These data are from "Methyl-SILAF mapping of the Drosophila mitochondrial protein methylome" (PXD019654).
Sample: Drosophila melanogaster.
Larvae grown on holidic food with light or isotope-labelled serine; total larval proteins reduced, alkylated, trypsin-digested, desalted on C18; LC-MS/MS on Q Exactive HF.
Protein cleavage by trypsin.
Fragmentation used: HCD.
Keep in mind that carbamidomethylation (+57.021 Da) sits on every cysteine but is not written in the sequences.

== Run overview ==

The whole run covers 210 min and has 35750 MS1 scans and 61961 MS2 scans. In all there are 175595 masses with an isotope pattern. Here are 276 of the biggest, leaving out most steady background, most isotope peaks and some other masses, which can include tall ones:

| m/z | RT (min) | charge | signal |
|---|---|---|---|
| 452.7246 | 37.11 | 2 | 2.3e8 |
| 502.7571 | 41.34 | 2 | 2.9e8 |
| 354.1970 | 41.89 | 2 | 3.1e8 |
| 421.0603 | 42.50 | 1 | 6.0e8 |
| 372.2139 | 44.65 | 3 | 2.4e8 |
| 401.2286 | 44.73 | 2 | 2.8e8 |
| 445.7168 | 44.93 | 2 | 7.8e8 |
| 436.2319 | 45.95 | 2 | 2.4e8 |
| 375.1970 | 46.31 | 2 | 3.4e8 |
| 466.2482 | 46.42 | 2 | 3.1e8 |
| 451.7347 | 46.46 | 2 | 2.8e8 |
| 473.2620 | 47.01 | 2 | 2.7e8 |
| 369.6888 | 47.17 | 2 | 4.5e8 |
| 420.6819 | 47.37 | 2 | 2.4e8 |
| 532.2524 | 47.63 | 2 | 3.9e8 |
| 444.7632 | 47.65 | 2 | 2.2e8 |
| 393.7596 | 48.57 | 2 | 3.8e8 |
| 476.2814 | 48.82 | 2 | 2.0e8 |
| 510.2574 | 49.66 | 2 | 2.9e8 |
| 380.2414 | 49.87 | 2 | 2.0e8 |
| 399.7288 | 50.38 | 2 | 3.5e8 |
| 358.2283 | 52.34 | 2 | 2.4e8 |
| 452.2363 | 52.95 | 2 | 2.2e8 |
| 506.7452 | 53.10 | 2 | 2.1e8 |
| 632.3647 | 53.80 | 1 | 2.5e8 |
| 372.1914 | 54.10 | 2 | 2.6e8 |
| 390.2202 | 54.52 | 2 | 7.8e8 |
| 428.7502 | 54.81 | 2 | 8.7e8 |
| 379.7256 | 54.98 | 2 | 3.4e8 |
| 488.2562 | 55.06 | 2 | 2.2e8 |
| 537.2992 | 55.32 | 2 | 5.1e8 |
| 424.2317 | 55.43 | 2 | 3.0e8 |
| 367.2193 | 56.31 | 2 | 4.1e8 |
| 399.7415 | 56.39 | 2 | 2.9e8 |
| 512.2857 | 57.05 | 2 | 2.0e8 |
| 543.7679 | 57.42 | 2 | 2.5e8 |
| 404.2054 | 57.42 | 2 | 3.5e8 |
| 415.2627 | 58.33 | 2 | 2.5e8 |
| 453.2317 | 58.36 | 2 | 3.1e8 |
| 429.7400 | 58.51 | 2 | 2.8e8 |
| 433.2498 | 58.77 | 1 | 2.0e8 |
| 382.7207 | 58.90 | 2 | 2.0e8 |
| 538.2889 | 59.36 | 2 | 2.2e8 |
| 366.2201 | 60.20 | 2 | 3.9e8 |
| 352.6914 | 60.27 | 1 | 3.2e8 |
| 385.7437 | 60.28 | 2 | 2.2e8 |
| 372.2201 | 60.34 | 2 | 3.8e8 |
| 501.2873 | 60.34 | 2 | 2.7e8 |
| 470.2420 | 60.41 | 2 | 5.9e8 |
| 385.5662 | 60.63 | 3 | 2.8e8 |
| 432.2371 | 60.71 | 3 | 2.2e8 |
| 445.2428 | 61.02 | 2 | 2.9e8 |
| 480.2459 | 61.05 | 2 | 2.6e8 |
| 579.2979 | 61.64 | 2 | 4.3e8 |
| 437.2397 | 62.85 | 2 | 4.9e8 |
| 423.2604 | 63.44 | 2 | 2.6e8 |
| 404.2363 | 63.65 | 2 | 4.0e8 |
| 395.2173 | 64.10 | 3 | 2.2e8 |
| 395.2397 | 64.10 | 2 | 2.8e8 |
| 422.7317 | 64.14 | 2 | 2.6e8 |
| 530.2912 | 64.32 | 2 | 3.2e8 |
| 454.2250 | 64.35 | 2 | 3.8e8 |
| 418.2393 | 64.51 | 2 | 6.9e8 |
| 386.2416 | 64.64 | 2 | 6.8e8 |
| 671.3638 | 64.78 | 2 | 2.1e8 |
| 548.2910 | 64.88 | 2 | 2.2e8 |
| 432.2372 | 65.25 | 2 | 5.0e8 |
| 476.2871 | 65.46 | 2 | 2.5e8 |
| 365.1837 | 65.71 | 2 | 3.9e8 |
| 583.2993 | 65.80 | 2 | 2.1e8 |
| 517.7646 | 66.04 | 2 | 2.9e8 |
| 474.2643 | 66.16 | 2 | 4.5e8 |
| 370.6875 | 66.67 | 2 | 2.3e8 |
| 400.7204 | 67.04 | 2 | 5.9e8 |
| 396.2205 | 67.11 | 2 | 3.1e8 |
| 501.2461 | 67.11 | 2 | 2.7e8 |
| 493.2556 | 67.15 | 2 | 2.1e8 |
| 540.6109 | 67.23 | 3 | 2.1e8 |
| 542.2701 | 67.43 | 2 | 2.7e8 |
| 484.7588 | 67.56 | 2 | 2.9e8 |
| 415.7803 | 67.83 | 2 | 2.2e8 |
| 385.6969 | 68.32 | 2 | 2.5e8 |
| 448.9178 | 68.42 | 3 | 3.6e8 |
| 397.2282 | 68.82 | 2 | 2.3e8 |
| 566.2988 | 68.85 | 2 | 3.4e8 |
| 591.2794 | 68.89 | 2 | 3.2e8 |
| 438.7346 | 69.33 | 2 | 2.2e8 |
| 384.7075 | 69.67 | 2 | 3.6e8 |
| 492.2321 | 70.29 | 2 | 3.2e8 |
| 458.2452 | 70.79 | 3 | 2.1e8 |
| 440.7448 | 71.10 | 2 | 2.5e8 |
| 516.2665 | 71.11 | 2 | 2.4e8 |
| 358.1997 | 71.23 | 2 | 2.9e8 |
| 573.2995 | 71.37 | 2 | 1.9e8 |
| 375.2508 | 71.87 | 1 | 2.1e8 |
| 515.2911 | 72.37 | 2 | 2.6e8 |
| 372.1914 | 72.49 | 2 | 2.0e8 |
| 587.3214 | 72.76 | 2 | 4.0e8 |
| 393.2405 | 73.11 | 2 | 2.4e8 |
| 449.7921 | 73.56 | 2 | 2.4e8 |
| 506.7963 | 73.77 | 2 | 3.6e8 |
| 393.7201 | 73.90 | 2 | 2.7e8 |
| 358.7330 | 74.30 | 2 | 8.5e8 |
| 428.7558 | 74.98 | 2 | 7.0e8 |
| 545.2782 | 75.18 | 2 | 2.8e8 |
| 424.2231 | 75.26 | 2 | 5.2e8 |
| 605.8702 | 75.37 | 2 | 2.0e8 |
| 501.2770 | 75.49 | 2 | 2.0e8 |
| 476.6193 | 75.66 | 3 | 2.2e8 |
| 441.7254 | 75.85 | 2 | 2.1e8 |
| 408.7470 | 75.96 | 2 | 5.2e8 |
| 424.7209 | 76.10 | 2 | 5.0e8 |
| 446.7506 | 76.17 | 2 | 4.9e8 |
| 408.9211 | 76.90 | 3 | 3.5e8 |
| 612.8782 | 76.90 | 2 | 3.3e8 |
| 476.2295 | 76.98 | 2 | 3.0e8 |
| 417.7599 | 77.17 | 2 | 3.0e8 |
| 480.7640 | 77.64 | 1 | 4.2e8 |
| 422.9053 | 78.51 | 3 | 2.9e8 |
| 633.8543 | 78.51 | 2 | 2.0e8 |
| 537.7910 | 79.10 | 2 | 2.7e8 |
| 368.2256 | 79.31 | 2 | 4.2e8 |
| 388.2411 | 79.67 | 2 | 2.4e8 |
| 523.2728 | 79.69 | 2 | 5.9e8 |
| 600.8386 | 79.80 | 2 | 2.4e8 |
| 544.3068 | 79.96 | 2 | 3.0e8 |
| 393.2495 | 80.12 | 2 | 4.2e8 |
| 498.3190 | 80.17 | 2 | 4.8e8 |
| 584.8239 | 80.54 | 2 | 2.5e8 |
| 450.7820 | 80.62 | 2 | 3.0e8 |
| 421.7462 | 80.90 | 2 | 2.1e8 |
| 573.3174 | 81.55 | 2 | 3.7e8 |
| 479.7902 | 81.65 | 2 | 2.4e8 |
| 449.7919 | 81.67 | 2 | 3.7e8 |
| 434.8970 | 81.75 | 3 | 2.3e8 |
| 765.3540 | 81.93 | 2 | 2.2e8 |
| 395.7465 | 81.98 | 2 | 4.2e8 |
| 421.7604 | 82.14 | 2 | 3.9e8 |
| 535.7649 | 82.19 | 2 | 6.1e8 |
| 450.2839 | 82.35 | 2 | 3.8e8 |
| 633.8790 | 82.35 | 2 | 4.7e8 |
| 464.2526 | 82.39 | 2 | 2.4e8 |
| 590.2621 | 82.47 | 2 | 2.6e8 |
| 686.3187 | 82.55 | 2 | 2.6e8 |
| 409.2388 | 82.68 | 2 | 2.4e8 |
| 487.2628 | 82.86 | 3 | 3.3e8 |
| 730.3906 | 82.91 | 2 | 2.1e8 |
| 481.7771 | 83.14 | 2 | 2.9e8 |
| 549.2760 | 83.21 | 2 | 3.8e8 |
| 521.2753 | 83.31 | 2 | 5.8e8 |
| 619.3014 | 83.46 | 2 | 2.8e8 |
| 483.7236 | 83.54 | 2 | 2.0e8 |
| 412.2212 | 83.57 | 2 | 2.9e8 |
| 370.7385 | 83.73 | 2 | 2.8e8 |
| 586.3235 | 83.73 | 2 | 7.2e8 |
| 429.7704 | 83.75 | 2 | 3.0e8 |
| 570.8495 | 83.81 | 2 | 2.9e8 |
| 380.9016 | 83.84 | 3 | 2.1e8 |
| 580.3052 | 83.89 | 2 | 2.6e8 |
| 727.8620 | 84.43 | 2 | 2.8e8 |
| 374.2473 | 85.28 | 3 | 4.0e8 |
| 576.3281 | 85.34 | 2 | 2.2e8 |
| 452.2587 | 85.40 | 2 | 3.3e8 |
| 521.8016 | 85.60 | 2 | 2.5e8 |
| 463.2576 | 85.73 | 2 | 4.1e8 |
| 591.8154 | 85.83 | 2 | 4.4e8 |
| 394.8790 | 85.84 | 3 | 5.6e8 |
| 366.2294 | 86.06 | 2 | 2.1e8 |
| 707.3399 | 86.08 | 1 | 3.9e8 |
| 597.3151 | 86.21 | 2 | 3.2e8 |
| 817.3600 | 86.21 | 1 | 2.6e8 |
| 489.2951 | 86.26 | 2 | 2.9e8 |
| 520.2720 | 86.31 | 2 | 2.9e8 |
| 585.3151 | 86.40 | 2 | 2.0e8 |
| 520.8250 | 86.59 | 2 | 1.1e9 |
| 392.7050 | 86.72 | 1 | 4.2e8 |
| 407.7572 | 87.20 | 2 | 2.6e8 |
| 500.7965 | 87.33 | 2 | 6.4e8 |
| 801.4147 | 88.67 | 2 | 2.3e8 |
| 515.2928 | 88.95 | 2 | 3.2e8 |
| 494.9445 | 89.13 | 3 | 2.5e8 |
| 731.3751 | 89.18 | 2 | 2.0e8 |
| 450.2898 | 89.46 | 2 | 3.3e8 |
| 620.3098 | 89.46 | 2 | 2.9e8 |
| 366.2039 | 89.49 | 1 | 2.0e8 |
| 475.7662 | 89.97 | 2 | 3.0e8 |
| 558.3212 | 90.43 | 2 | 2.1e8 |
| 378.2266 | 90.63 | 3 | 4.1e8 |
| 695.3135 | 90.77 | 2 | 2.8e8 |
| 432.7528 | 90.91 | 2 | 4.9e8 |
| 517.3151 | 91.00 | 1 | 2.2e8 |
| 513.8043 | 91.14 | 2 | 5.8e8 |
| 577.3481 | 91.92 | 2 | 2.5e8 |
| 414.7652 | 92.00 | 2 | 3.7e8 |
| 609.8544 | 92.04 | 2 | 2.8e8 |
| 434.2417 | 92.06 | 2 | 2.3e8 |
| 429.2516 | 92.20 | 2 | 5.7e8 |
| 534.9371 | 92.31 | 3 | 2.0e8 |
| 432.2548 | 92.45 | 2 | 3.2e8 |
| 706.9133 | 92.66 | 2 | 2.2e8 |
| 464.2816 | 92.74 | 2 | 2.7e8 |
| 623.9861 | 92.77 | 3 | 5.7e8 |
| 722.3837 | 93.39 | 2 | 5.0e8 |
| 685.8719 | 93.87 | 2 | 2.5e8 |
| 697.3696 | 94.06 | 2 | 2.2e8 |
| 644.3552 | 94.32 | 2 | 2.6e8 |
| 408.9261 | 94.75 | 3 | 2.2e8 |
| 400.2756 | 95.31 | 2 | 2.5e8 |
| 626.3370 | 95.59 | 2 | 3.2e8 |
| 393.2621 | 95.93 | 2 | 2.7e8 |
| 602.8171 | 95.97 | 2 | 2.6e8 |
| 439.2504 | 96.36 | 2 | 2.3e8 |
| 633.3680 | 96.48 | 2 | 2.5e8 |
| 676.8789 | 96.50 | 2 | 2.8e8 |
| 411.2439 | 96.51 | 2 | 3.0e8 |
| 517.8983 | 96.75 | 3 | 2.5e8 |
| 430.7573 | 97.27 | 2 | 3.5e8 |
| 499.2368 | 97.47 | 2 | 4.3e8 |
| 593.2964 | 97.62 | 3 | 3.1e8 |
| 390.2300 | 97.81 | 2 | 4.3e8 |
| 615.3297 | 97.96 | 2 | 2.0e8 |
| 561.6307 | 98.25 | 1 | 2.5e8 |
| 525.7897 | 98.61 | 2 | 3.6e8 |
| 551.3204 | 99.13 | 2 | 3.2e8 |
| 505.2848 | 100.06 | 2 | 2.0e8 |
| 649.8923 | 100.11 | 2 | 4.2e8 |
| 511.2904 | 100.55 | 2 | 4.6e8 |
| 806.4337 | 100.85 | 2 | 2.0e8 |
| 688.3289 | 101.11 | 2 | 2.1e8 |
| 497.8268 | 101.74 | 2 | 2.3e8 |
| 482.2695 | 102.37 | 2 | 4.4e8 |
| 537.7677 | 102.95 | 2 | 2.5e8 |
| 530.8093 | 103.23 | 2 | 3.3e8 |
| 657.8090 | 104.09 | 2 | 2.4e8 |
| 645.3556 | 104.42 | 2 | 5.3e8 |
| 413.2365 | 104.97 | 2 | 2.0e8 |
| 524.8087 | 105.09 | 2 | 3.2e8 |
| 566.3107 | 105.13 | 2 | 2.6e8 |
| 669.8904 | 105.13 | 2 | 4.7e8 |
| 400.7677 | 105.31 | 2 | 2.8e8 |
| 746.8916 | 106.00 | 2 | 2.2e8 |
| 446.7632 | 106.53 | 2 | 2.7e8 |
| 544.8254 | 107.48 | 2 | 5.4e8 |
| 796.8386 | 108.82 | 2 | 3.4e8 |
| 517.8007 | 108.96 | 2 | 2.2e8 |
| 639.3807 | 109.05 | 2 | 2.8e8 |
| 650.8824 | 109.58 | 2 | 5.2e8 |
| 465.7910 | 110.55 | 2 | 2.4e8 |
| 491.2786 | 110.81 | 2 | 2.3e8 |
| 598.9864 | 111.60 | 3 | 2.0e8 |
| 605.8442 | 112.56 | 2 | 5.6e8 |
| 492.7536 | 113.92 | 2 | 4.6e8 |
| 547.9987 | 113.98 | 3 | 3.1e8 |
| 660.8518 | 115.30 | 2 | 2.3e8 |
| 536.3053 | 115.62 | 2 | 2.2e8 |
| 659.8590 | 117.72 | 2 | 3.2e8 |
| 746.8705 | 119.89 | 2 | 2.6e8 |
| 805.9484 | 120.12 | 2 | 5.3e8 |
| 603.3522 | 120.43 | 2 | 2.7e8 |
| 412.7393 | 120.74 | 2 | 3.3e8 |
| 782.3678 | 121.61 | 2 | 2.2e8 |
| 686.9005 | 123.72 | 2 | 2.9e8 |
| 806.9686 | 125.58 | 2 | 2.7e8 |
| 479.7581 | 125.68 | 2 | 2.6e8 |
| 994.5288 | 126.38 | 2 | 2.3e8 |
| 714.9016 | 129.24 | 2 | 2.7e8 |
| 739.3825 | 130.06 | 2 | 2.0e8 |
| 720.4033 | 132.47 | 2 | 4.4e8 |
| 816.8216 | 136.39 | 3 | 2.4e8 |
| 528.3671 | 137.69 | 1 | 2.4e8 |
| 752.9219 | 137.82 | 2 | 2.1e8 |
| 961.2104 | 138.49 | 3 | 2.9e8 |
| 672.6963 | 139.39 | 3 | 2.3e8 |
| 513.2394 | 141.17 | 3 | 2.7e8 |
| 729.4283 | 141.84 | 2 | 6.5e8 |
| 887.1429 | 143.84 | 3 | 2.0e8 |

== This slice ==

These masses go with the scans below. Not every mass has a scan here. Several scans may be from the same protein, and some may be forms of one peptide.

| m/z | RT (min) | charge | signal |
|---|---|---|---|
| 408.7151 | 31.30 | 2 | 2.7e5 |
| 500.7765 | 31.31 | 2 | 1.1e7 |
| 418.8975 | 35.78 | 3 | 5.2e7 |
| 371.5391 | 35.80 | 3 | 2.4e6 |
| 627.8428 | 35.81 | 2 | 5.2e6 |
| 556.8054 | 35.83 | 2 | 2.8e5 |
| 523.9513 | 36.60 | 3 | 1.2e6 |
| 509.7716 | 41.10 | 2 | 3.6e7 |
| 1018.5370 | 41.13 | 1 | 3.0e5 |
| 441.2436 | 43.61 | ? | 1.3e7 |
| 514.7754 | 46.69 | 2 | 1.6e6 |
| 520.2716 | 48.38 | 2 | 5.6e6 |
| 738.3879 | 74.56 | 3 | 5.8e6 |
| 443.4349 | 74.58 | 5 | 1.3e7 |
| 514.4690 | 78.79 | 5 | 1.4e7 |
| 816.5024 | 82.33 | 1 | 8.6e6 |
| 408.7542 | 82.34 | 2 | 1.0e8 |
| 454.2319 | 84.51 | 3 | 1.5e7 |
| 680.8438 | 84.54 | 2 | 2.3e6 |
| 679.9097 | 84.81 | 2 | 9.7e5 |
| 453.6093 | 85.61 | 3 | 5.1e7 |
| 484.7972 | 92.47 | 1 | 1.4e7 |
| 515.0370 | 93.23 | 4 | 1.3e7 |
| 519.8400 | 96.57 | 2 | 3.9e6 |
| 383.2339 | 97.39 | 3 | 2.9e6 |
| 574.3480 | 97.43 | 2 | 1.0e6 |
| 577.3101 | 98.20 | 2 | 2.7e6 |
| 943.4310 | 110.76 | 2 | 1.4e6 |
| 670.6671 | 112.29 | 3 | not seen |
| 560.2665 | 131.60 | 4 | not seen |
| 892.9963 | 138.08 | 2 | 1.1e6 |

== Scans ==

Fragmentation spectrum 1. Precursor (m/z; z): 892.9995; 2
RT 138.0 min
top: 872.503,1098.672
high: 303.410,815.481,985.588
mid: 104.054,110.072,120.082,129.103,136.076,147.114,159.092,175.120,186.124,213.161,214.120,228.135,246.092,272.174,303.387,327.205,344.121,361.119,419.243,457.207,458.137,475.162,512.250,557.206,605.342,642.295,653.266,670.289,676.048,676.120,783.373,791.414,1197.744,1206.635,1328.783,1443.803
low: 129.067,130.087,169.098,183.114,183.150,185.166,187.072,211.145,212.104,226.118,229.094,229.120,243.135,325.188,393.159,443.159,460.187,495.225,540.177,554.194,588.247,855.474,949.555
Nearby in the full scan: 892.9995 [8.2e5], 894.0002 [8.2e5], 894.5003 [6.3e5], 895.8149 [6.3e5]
Labelled peaks: imm(M) (104.05), imm(F) (120.08), y(1)+ (175.12), internal-PI-CO (183.15), internal-VL-CO (185.17), internal-PI (211.15), internal-VL (213.16), b(2)+ (228.14), internal-NN (229.09), y(2)+ (272.17), internal-NND (344.12), internal-NDM (361.12), y(3)+ (419.24), b(4)+ (457.21), internal-NDMV (460.19), internal-NNDM (475.16), b(5)+ (588.25), y(5)+ (605.34), b(6)-NH3+ (670.29), b(7)-NH3+ (783.37), y(7)+ (815.48), y(8)-NH3+ (855.47), y(8)+ (872.50), y(9)+ (985.59), y(10)+ (1098.67), y(11)+ (1197.74), y(12)+ (1328.78), y(13)+ (1443.80)
Sequences that fit:
  LNNDMVLIGPISVFPR - 90%

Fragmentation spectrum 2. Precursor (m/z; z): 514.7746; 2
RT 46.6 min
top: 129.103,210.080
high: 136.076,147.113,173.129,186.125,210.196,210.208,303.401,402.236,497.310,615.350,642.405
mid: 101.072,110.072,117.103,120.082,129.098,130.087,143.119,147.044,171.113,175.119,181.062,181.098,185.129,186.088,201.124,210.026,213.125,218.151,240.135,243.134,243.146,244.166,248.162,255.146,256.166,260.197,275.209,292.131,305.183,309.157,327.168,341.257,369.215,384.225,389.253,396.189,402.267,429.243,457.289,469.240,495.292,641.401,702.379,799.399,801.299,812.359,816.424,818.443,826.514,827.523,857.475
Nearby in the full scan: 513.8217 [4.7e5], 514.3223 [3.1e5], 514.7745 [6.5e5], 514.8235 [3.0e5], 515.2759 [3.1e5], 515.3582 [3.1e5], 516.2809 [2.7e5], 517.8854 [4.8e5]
Labelled peaks: y(1)-H2O+ (129.10), y(1)-NH3+ (130.09), y(1)+ (147.11), a(2)+ (185.13), b(2)+ (213.13), y(2)+ (275.21), b(3)-H2O+ (309.16), b(3)+ (327.17), y(3)+ (389.25), b(4)-H2O+ (396.19), y(5)+ (615.35), y(6)+ (702.38), y(7)-NH3+ (799.40), y(7)+ (816.42)
Sequences that fit:
  [Formyl]-LANSPENKK - 85%
  another sequence or form - 15%

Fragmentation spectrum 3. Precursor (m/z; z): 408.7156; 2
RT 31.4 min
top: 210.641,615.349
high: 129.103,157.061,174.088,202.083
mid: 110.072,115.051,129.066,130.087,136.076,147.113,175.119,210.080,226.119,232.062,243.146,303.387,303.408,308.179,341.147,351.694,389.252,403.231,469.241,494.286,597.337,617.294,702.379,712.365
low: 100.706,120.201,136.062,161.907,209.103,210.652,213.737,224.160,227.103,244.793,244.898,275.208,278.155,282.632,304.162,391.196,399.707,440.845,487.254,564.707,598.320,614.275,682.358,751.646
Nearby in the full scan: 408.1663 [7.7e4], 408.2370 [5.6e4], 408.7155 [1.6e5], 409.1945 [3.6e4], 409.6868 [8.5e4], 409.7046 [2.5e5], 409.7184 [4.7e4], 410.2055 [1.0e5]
Against scan 2, this peptide measures about 212.12 Da lighter. Recurring here: that scan's y(1)+, y(2)+, y(3)+, y(5)+ and y(6)+.
Labelled peaks: y(1)-H2O+ (129.10), y(1)-NH3+ (130.09), y(1)+ (147.11), a(2)+ (174.09), b(2)+ (202.08), internal-PE (227.10), internal-NK (243.15), y(2)+ (275.21), y(5)++ (308.18), internal-PEN (341.15), y(6)++ (351.69), y(3)+ (389.25), parent-H2O++ (399.71), internal-PENK (469.24), y(5)-H2O+ (597.34), y(5)-NH3+ (598.32), y(5)+ (615.35), y(6)+ (702.38)
Sequences that fit:
  NSPENKK - 98%

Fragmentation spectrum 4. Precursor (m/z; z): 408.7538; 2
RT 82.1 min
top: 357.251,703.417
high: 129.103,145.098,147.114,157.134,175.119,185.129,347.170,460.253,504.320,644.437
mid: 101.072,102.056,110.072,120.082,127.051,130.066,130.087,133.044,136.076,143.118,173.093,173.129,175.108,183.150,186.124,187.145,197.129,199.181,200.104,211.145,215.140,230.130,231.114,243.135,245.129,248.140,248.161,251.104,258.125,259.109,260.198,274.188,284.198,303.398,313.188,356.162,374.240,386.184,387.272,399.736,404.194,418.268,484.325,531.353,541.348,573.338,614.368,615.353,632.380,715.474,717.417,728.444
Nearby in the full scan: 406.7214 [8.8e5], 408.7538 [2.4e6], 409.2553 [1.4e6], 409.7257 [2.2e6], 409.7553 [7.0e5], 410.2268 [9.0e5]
Labelled peaks: imm(Q) (101.07), imm(F) (120.08), y(1)-H2O+ (129.10), y(1)-NH3+ (130.09), y(1)+ (147.11), a(2)+ (157.13), internal-PI-CO (183.15), b(2)+ (185.13), internal-AQ (200.10), internal-PI (211.15), internal-FP (245.13), y(2)+ (260.20), b(3)+ (313.19), y(3)+ (357.25), b(4)+ (460.25), y(4)+ (504.32), y(5)-NH3+ (615.35), y(5)+ (632.38), y(6)+ (703.42)
Sequences that fit:
  IAQFPIK - 99%

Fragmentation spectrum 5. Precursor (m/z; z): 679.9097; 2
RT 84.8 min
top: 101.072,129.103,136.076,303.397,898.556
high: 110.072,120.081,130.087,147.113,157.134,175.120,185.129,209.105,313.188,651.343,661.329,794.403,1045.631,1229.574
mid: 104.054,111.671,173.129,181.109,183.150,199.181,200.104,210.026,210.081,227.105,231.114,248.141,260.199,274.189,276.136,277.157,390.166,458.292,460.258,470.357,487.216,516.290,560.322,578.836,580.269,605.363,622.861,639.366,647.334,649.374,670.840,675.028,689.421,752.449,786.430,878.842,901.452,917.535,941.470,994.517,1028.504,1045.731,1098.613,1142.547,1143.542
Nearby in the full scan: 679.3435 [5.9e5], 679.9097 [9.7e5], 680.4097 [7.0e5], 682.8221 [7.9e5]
Labelled peaks: imm(Q) (101.07), imm(H) (110.07), imm(F) (120.08), y(1)-H2O+ (129.10), y(1)-NH3+ (130.09), imm(Y) (136.08), y(1)+ (147.11), a(2)+ (157.13), b(2)+ (185.13), internal-AQ (200.10), internal-QF-CO (248.14), y(2)+ (260.20), internal-QF (276.14), internal-YI (277.16), b(3)+ (313.19), b(4)+ (460.26), y(4)+ (560.32), y(9)-NH3++ (578.84), y(10)++ (622.86), internal-PIKHY (639.37), internal-PIKHYI (752.45), y(7)+ (898.56), b(8)-H2O+ (917.54), y(8)+ (1045.63), b(9)+ (1098.61)
Sequences that fit:
  IAQFPIKHYIK as its M+1 isotope - 99%

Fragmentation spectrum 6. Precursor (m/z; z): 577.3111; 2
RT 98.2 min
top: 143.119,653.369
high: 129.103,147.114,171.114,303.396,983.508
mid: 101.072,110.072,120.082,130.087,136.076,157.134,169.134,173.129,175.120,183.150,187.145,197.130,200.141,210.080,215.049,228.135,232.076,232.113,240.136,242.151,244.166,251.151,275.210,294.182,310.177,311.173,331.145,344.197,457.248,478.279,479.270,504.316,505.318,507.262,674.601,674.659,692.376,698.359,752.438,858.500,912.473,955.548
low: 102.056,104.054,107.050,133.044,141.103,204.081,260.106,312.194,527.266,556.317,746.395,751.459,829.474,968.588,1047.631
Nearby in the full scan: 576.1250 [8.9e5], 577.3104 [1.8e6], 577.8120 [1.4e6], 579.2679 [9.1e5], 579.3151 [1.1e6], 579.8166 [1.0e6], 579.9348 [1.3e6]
Labelled peaks: imm(F) (120.08), y(1)-H2O+ (129.10), y(1)-NH3+ (130.09), imm(C(cam)) (133.04), imm(Y) (136.08), a(2)+ (143.12), y(1)+ (147.11), internal-VP-CO (169.13), b(2)+ (171.11), internal-VP (197.13), internal-AC-CO (204.08), internal-AC (232.08), internal-CV-CO (232.11), b(3)+ (242.15), internal-CV (260.11), y(2)+ (310.18), internal-VAC (331.15), internal-PVF (344.20), y(3)+ (457.25), internal-PVFY (507.26), y(4)+ (556.32), y(5)+ (653.37), y(6)+ (752.44), y(7)+ (912.47), y(8)+ (983.51)
Sequences that fit:
  AVACVPVFYK - 99%

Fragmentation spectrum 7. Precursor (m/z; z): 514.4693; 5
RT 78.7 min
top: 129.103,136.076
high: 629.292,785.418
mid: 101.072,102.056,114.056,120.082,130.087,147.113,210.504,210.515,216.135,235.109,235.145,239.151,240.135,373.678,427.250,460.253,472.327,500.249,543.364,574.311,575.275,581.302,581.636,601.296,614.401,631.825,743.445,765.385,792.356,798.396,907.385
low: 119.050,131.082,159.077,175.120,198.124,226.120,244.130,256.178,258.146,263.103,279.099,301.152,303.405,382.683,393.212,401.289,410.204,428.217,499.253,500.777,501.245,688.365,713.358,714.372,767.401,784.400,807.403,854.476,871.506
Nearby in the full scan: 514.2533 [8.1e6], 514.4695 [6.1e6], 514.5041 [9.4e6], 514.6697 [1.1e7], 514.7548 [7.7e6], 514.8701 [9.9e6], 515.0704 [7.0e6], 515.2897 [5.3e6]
Labelled peaks: imm(E) (102.06), b(1)+ (114.06), imm(F) (120.08), y(1)-H2O+ (129.10), y(1)-NH3+ (130.09), imm(Y) (136.08), y(1)+ (147.11), internal-PAG (226.12), b(4)-H2O+ (410.20), b(4)+ (428.22), b(5)+ (499.25), y(15)+++ (581.30), y(15)+++ isotope (581.64), y(19)+++ (714.37), b(21)+++ (784.40)
Sequences that fit:
  [Acetyl]-ADKAAAEKPAGRPMRYPYTFSAK - 40%
  another sequence or form - 60%

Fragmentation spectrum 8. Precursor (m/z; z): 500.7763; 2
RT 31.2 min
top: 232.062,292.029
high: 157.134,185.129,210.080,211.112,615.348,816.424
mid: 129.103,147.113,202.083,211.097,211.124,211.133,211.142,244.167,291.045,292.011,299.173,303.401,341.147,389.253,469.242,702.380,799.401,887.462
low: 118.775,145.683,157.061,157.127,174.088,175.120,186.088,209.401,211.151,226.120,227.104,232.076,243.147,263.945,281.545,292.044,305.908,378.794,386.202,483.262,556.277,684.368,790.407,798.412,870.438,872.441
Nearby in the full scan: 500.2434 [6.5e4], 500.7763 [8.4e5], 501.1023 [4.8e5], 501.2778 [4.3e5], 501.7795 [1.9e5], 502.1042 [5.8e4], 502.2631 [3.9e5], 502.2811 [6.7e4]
Against scan 2, the neutral mass is about 28.00 Da lighter. Recurring here: scan 2's y(1)+, y(3)+, y(5)+, y(6)+ and y(7)+. Shifted by that mass: scan 2's b(2)+ to 185.13, b(3)+ to 299.17.
Labelled peaks: y(1)-H2O+ (129.10), y(1)+ (147.11), a(2)+ (157.13), b(2)+ (185.13), b(3)+ (299.17), internal-PEN (341.15), b(4)+ (386.20), y(3)+ (389.25), internal-PENK (469.24), b(5)+ (483.26), y(5)+ (615.35), y(6)-H2O+ (684.37), y(6)+ (702.38), y(7)-H2O+ (798.41), y(7)-NH3+ (799.40), y(7)+ (816.42), y(8)-NH3+ (870.44), y(8)+ (887.46)
Sequences that fit:
  LANSPENKK - 99%

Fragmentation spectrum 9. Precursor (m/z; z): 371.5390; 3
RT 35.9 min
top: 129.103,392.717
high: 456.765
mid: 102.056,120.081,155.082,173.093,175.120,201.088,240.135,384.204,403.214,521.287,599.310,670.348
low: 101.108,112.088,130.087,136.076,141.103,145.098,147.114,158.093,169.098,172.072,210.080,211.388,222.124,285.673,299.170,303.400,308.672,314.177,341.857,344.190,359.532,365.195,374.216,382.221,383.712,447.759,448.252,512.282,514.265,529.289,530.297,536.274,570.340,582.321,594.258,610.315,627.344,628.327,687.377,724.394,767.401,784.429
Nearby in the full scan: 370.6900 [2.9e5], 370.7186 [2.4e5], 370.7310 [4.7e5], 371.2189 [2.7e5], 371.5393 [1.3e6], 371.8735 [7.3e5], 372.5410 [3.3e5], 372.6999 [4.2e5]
Labelled peaks: imm(K) (101.11), imm(E) (102.06), imm(R-NH3) (112.09), internal-PA-CO (141.10), y(1)-NH3+ (158.09), internal-PA (169.10), a(2)+ (173.09), y(1)+ (175.12), b(2)+ (201.09), b(5)-H2O++ (240.14), y(5)++ (308.67), y(6)++ (344.19), internal-PAGR (382.22), y(7)-NH3++ (384.20), y(7)++ (392.72), y(3)+ (403.21), y(8)-NH3++ (448.25), y(8)++ (456.77), y(9)-H2O++ (512.28), y(9)++ (521.29), y(5)-NH3+ (599.31), internal-PAGRPM (610.32), y(6)-NH3+ (670.35), y(6)+ (687.38), y(7)-NH3+ (767.40), y(7)+ (784.43)
Sequences that fit:
  AEKPAGRPMR - 99%

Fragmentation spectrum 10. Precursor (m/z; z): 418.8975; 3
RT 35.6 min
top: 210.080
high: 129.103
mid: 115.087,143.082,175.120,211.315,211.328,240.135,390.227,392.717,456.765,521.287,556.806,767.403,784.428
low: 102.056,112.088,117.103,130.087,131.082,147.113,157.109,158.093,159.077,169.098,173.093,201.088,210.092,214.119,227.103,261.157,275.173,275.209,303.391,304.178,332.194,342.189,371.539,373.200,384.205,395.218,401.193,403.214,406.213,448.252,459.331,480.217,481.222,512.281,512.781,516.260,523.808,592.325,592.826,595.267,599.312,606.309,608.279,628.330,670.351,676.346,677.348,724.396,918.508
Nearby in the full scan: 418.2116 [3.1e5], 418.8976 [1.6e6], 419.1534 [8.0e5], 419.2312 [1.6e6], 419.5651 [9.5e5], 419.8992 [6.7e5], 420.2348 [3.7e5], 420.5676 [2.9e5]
Against scan 9, this peptide measures about 142.08 Da heavier. The two peak together, so the shorter may have broken off the longer in the ion source. Recurring here: scan 9's y(1)+, y(3)+, y(7)+, y(7)++, y(8)++ and y(9)++.
Labelled peaks: imm(E) (102.06), imm(R-NH3) (112.09), a(2)+ (115.09), b(2)+ (143.08), y(1)-H2O+ (157.11), y(1)-NH3+ (158.09), y(1)+ (175.12), b(3)+ (214.12), y(10)+++ (371.54), y(7)-NH3++ (384.21), y(7)++ (392.72), y(11)+++ (395.22), y(3)+ (403.21), y(8)-NH3++ (448.25), y(8)++ (456.77), y(9)-H2O++ (512.28), y(9)-H2O++ isotope (512.78), y(9)++ (521.29), y(10)++ (556.81), y(11)++ (592.33), y(11)++ isotope (592.83), y(5)-NH3+ (599.31), y(6)-NH3+ (670.35), y(7)-NH3+ (767.40), y(7)+ (784.43)
Sequences that fit:
  AAAEKPAGRPMR - 99%

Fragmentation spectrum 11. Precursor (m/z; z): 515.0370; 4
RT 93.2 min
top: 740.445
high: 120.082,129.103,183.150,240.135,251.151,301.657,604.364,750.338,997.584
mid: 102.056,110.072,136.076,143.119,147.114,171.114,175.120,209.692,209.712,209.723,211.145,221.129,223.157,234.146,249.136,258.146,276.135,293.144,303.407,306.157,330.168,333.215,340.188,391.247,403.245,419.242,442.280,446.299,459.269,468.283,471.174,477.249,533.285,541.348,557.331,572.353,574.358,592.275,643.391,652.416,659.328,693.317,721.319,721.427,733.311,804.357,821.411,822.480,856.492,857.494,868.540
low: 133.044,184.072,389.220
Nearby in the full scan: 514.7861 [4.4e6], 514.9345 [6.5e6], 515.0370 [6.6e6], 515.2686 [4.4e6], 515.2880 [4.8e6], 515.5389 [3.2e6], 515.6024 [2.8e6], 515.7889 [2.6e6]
Labelled peaks: no assignments
Sequences that fit: no peptide assigned
A peptide near this m/z would explain some peaks: HLPEDETFQLVSK (3+), giving y(1)+ (147.11), y(2)+ (234.15), b(2)+ (251.15), y(3)+ (333.22), y(4)+ (446.30), b(4)+ (477.25), y(5)+ (574.36), b(5)+ (592.28), b(6)+ (721.32), y(6)+ (721.43)

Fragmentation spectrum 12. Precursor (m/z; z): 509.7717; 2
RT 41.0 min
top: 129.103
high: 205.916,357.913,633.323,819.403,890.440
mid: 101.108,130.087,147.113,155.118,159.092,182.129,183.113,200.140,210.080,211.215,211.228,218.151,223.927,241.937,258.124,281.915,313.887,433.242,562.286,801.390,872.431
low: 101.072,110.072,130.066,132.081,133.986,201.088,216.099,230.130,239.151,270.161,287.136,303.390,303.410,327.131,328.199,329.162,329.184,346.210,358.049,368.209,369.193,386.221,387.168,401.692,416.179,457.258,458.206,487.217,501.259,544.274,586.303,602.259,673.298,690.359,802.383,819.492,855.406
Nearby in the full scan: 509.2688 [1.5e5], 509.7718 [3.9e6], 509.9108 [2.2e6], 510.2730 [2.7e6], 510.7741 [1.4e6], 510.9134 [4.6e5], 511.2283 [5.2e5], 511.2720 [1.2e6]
Labelled peaks: imm(Q) (101.07), a(1)+ (101.11), y(1)-H2O+ (129.10), y(1)-NH3+ (130.09), y(1)+ (147.11), imm(W) (159.09), b(2)-H2O+ (182.13), b(2)-NH3+ (183.11), b(2)+ (200.14), internal-AE (201.09), internal-SQ (216.10), y(2)+ (218.15), internal-AW-CO (230.13), internal-AW (258.12), internal-SQA (287.14), y(3)-H2O+ (328.20), internal-AWA (329.16), y(3)-NH3+ (329.18), y(3)+ (346.21), b(3)-H2O+ (368.21), b(3)-NH3+ (369.19), b(3)+ (386.22), internal-WAE (387.17), y(7)-NH3++ (401.69), internal-AESQ (416.18), y(4)+ (433.24), b(4)+ (457.26), internal-AWAE (458.21), parent-NH3++ (501.26), y(5)-H2O+ (544.27), y(5)+ (562.29), b(5)+ (586.30), y(6)+ (633.32), b(7)+ (801.39), y(7)-NH3+ (802.38), y(7)+ (819.40), b(8)-NH3+ (855.41), b(8)+ (872.43), y(8)+ (890.44)
Sequences that fit:
  KAWAESQAK - 99%

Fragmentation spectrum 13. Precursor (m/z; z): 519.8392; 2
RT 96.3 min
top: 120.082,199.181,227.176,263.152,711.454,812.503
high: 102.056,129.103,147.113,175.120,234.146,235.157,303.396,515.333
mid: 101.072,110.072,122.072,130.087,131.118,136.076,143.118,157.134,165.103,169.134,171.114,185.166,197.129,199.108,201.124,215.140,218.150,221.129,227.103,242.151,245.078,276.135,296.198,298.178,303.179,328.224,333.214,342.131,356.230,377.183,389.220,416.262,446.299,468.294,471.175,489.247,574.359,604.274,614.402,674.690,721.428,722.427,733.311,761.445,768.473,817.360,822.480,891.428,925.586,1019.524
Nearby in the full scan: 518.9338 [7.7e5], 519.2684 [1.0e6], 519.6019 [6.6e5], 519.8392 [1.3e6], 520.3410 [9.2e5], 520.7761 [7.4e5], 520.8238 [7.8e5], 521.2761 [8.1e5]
Labelled peaks: imm(Q) (101.07), y(1)+ (175.12), a(2)+ (199.18), b(2)+ (227.18), internal-PVV (296.20), internal-TPV (298.18), y(2)+ (303.18), b(3)+ (328.22), y(6)++ (356.23), y(3)+ (416.26), y(4)+ (515.33), y(5)+ (614.40), y(6)+ (711.45), y(7)+ (812.50), y(8)+ (925.59)
Sequences that fit:
  LITPVVLQR - 99%

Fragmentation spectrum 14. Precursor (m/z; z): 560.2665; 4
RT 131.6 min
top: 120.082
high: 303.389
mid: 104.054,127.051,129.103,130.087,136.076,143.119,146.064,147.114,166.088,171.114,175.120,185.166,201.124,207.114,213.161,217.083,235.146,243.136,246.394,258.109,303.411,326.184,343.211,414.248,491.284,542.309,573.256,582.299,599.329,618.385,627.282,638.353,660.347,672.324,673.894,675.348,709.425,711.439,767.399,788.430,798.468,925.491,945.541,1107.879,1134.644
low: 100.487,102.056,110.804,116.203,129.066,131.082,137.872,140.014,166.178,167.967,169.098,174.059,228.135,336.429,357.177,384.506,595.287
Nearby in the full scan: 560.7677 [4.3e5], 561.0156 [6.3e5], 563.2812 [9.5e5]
Labelled peaks: no assignments
Sequences that fit: not identified

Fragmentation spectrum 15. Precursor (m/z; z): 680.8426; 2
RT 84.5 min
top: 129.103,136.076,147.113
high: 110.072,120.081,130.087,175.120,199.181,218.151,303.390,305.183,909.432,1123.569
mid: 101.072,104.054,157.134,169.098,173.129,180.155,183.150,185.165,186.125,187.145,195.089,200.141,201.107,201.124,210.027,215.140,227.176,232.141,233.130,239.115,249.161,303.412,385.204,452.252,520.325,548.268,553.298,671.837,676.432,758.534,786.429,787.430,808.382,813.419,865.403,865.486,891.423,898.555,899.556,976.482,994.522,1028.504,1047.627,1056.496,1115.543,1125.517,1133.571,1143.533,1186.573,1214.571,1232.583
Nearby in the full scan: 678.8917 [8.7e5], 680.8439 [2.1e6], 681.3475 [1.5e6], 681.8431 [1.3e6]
Labelled peaks: imm(M) (104.05), imm(F) (120.08), y(1)-H2O+ (129.10), y(1)-NH3+ (130.09), imm(Y) (136.08), y(1)+ (147.11), y(2)-H2O+ (200.14), a(2)+ (201.11), y(2)-NH3+ (201.12), y(2)+ (218.15), y(3)+ (305.18), b(3)+ (385.20), y(4)+ (452.25), b(4)+ (548.27), y(5)+ (553.30), parent-H2O++ (671.84), b(6)+ (808.38), y(7)+ (813.42), b(7)-H2O+ (891.42), b(7)+ (909.43), y(8)+ (976.48), a(8)+ (1028.50), b(8)+ (1056.50), a(9)+ (1115.54), b(9)-H2O+ (1125.52), b(9)+ (1143.53), a(10)+ (1186.57), b(10)+ (1214.57)
Sequences that fit:
  PMRYPYTFSAK - 99%

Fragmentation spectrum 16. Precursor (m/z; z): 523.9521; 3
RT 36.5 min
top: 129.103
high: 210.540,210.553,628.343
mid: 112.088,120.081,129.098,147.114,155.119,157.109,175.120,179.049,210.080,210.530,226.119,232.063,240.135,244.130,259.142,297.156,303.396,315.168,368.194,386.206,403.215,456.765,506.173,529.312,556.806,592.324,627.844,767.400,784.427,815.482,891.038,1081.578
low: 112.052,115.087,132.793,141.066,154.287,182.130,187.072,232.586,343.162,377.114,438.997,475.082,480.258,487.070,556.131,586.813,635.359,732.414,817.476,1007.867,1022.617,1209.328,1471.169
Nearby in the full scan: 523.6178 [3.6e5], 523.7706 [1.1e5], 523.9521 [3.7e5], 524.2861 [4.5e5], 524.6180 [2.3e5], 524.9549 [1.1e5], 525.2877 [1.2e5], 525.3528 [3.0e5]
Labelled peaks: imm(R-NH3) (112.09), y(1)-H2O+ (157.11), y(1)+ (175.12), b(2)+ (187.07), internal-PAG (226.12), b(3)-H2O+ (297.16), b(3)+ (315.17), internal-AAAE (343.16), b(4)-H2O+ (368.19), b(4)+ (386.21), y(3)+ (403.22), y(8)++ (456.77), y(10)++ (556.81), y(11)++ (592.32), y(12)++ (627.84), y(12)++ isotope (628.34), y(7)+ (784.43)
Sequences that fit:
  ADKAAAEKPAGRPMR as its M+1 isotope - 99%

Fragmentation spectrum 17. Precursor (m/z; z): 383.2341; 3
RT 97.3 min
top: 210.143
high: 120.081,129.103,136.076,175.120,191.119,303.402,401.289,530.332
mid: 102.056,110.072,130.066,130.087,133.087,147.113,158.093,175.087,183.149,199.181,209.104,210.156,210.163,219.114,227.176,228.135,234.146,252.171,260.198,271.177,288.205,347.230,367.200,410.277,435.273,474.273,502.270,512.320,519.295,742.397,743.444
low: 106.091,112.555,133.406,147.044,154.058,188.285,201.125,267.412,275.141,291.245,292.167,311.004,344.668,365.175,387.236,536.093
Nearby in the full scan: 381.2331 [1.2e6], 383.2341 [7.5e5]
Labelled peaks: imm(E) (102.06), imm(Y) (136.08), y(1)-NH3+ (158.09), y(1)+ (175.12), y(2)-NH3+ (271.18), b(2)-NH3+ (275.14), y(2)+ (288.21), b(2)+ (292.17), b(3)-H2O+ (387.24), y(3)+ (401.29), b(4)-NH3+ (502.27), y(4)-H2O+ (512.32), b(4)+ (519.30), y(4)+ (530.33), y(6)+ (743.44)
Sequences that fit:
  YKINVEILR - 99%

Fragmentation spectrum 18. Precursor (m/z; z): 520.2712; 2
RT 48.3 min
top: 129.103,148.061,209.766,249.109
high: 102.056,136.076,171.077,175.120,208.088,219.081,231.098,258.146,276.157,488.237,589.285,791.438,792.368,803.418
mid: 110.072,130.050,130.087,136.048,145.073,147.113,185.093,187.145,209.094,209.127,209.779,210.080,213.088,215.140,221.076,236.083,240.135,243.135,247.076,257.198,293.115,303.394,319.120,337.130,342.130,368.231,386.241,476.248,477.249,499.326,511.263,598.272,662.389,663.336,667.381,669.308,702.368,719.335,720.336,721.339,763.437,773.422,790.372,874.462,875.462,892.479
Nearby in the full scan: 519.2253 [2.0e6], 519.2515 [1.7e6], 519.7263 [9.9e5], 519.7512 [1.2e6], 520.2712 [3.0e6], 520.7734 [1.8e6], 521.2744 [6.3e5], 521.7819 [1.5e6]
Labelled peaks: imm(E) (102.06), y(1)-H2O+ (130.05), imm(Y) (136.08), y(1)+ (148.06), y(2)-H2O+ (231.10), y(2)+ (249.11), b(2)+ (257.20), b(3)-H2O+ (368.23), b(3)+ (386.24), b(4)+ (499.33), parent-H2O++ (511.26), b(5)+ (662.39), a(6)+ (763.44), b(6)-H2O+ (773.42), b(6)+ (791.44), b(7)-H2O+ (874.46), b(7)-NH3+ (875.46), b(7)+ (892.48)
Sequences that fit:
  KKELYETE - 99%

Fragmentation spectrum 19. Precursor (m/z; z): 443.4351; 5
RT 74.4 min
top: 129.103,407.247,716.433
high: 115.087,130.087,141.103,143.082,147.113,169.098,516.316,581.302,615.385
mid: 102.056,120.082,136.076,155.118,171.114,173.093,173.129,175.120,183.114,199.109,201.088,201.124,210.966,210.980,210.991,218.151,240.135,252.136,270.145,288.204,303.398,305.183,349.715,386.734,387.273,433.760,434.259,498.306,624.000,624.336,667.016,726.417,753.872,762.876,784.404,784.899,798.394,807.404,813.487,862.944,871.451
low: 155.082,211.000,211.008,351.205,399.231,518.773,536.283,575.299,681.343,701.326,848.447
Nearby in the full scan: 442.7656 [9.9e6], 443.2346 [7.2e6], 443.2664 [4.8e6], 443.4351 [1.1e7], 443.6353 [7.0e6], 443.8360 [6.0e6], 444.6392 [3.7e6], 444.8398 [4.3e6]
Labelled peaks: imm(E) (102.06), a(2)+ (115.09), imm(F) (120.08), y(1)-H2O+ (129.10), y(1)-NH3+ (130.09), imm(Y) (136.08), b(2)+ (143.08), y(1)+ (147.11), y(2)-NH3+ (201.12), y(2)+ (218.15), y(3)+ (305.18), y(15)+++ (581.30), y(16)+++ (624.00), y(16)+++ isotope (624.34), y(17)+++ (667.02), y(15)-NH3++ (862.94), y(15)++ (871.45)
Sequences that fit:
  AAAEKPAGRPMRYPYTFSAK as its M+1 isotope - 90%

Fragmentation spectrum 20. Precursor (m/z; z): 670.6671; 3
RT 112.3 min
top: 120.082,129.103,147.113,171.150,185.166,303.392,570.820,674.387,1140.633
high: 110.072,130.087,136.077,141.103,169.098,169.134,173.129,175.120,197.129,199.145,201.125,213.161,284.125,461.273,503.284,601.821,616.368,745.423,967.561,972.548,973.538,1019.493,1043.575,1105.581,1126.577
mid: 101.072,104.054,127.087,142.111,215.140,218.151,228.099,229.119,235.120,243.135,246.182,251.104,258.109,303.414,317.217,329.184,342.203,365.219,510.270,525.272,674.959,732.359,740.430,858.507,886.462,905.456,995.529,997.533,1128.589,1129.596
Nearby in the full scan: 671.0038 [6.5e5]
Labelled peaks: no assignments
Sequences that fit: unassigned

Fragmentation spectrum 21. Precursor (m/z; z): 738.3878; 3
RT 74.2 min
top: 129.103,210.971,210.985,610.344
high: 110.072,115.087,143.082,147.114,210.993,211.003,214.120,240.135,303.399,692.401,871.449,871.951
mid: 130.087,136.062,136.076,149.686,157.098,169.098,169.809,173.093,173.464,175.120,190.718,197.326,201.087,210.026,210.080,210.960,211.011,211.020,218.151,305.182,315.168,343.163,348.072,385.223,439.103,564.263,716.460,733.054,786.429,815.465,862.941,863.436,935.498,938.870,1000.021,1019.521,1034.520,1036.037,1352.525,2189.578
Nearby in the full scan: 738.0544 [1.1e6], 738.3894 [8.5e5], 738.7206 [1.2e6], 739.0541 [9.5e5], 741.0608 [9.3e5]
Labelled peaks: a(2)+ (115.09), y(1)-H2O+ (129.10), y(1)-NH3+ (130.09), imm(Y) (136.08), b(2)+ (143.08), y(1)+ (147.11), b(3)+ (214.12), y(2)+ (218.15), y(3)+ (305.18), a(4)+ (315.17), b(4)+ (343.16), y(15)-NH3++ (862.94), y(15)-NH3++ isotope (863.44), y(15)++ (871.45), b(16)-H2O++ (871.95), y(16)++ (935.50), y(17)++ (1000.02)
Sequences that fit:
  AAAEKPAGRPMRYPYTFSAK as its M+1 isotope - 90%

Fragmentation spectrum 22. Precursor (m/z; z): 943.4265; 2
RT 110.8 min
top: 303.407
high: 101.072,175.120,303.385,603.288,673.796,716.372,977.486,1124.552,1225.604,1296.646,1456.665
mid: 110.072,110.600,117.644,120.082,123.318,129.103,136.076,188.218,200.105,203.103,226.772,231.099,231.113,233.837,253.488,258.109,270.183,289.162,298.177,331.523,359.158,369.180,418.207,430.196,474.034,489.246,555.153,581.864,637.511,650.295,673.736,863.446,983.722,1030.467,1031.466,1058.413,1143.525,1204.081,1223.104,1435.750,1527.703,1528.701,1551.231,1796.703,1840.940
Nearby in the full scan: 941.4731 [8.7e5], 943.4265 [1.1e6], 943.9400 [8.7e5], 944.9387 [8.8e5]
Labelled peaks: imm(Q) (101.07), imm(F) (120.08), y(1)+ (175.12), internal-QA (200.11), a(2)+ (203.10), b(2)+ (231.10), internal-EQ (258.11), y(2)+ (289.16), b(3)+ (359.16), y(3)+ (418.21), b(4)+ (430.20), y(4)+ (489.25), y(5)+ (603.29), y(6)+ (716.37), y(7)+ (863.45), y(8)+ (977.49), y(9)+ (1124.55), y(10)+ (1225.60), y(11)+ (1296.65), y(12)+ (1456.67), y(13)+ (1527.70), y(13)+ isotope (1528.70)
Sequences that fit:
  TEQACATFNFLNAENR - 90%

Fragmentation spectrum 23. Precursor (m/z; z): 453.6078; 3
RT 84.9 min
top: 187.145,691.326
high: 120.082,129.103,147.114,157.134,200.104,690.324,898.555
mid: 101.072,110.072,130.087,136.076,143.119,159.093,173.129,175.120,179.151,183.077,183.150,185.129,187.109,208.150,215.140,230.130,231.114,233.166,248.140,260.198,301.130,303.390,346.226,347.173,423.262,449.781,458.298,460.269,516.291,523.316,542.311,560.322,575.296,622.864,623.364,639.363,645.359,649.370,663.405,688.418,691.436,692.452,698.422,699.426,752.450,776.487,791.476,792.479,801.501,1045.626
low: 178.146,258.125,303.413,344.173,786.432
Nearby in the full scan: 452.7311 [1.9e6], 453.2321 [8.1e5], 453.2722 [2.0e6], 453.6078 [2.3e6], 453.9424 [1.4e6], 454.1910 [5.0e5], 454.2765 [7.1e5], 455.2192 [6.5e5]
Labelled peaks: imm(Q) (101.07), imm(H) (110.07), imm(F) (120.08), y(1)-H2O+ (129.10), y(1)-NH3+ (130.09), imm(Y) (136.08), y(1)+ (147.11), a(2)+ (157.13), b(2)+ (185.13), y(2)+ (260.20), internal-AQF (347.17), y(3)+ (423.26), y(7)++ (449.78), y(8)++ (523.32), y(4)-H2O+ (542.31), y(4)+ (560.32), y(10)++ (622.86), y(10)++ isotope (623.36), internal-PIKHY (639.36), y(5)+ (688.42), internal-PIKHYI (752.45), y(6)+ (801.50), y(7)+ (898.56), y(8)+ (1045.63)
Sequences that fit:
  IAQFPIKHYIK as its M+1 isotope - 99%

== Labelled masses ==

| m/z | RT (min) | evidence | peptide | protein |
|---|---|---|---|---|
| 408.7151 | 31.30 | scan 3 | NSPENKK | roh |
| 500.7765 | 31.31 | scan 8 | LANSPENKK | roh |
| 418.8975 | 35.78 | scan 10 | AAAEKPAGRPMR | roh |
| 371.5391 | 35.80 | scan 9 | AEKPAGRPMR | roh |
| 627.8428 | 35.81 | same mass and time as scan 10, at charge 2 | AAAEKPAGRPMR | roh |
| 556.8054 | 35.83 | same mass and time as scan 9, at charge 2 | AEKPAGRPMR | roh |
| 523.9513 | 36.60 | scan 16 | ADKAAAEKPAGRPMR as its M+1 isotope | roh |
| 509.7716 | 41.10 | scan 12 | KAWAESQAK | roh |
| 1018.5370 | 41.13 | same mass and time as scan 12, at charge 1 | KAWAESQAK | roh |
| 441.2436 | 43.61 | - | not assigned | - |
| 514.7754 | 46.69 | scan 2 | [Formyl]-LANSPENKK | roh |
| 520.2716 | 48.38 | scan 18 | KKELYETE | NdufAF3 |
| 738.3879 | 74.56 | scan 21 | AAAEKPAGRPMRYPYTFSAK as its M+1 isotope | roh |
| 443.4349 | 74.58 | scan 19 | AAAEKPAGRPMRYPYTFSAK as its M+1 isotope | roh |
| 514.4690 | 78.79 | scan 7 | [Acetyl]-ADKAAAEKPAGRPMRYPYTFSAK (only a guess) | roh, if the peptide is right |
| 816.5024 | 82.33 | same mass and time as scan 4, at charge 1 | IAQFPIK | roh |
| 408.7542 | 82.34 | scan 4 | IAQFPIK | roh |
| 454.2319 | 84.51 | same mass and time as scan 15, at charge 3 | PMRYPYTFSAK | roh |
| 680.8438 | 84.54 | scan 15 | PMRYPYTFSAK | roh |
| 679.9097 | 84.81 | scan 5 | IAQFPIKHYIK as its M+1 isotope | roh |
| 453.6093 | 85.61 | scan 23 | IAQFPIKHYIK as its M+1 isotope | roh |
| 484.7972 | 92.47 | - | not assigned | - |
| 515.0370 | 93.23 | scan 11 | not assigned | - |
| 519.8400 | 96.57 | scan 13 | LITPVVLQR | RpS6 |
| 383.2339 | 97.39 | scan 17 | YKINVEILR | NdufAF3 |
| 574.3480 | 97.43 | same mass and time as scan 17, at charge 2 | YKINVEILR | NdufAF3 |
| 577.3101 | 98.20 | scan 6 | AVACVPVFYK | roh |
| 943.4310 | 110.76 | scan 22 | TEQACATFNFLNAENR | NdufAF3 |
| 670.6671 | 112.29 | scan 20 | not assigned | - |
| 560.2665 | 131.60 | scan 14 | not assigned | - |
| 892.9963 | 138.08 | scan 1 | LNNDMVLIGPISVFPR | NdufAF3 |

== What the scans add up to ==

- Scans 1, 17, 18 and 22: 4 peptides of NADH dehydrogenase [ubiquinone] 1 alpha subcomplex assembly factor 3 (NdufAF3, Q9W1H9). These scans cover residues 69-84, 139-163 and 189-196 of its 196 residues.
- Scans 2, 3, 4, 5, 6, 8, 9, 10, 12, 15, 16, 19, 21 and 23: 11 peptides of Reduction of Rh1, isoform A (roh, Q0E8X7). These scans cover residues 2-35, 47-56 and 60-76 of its 82 residues. Scan 7 may belong here too.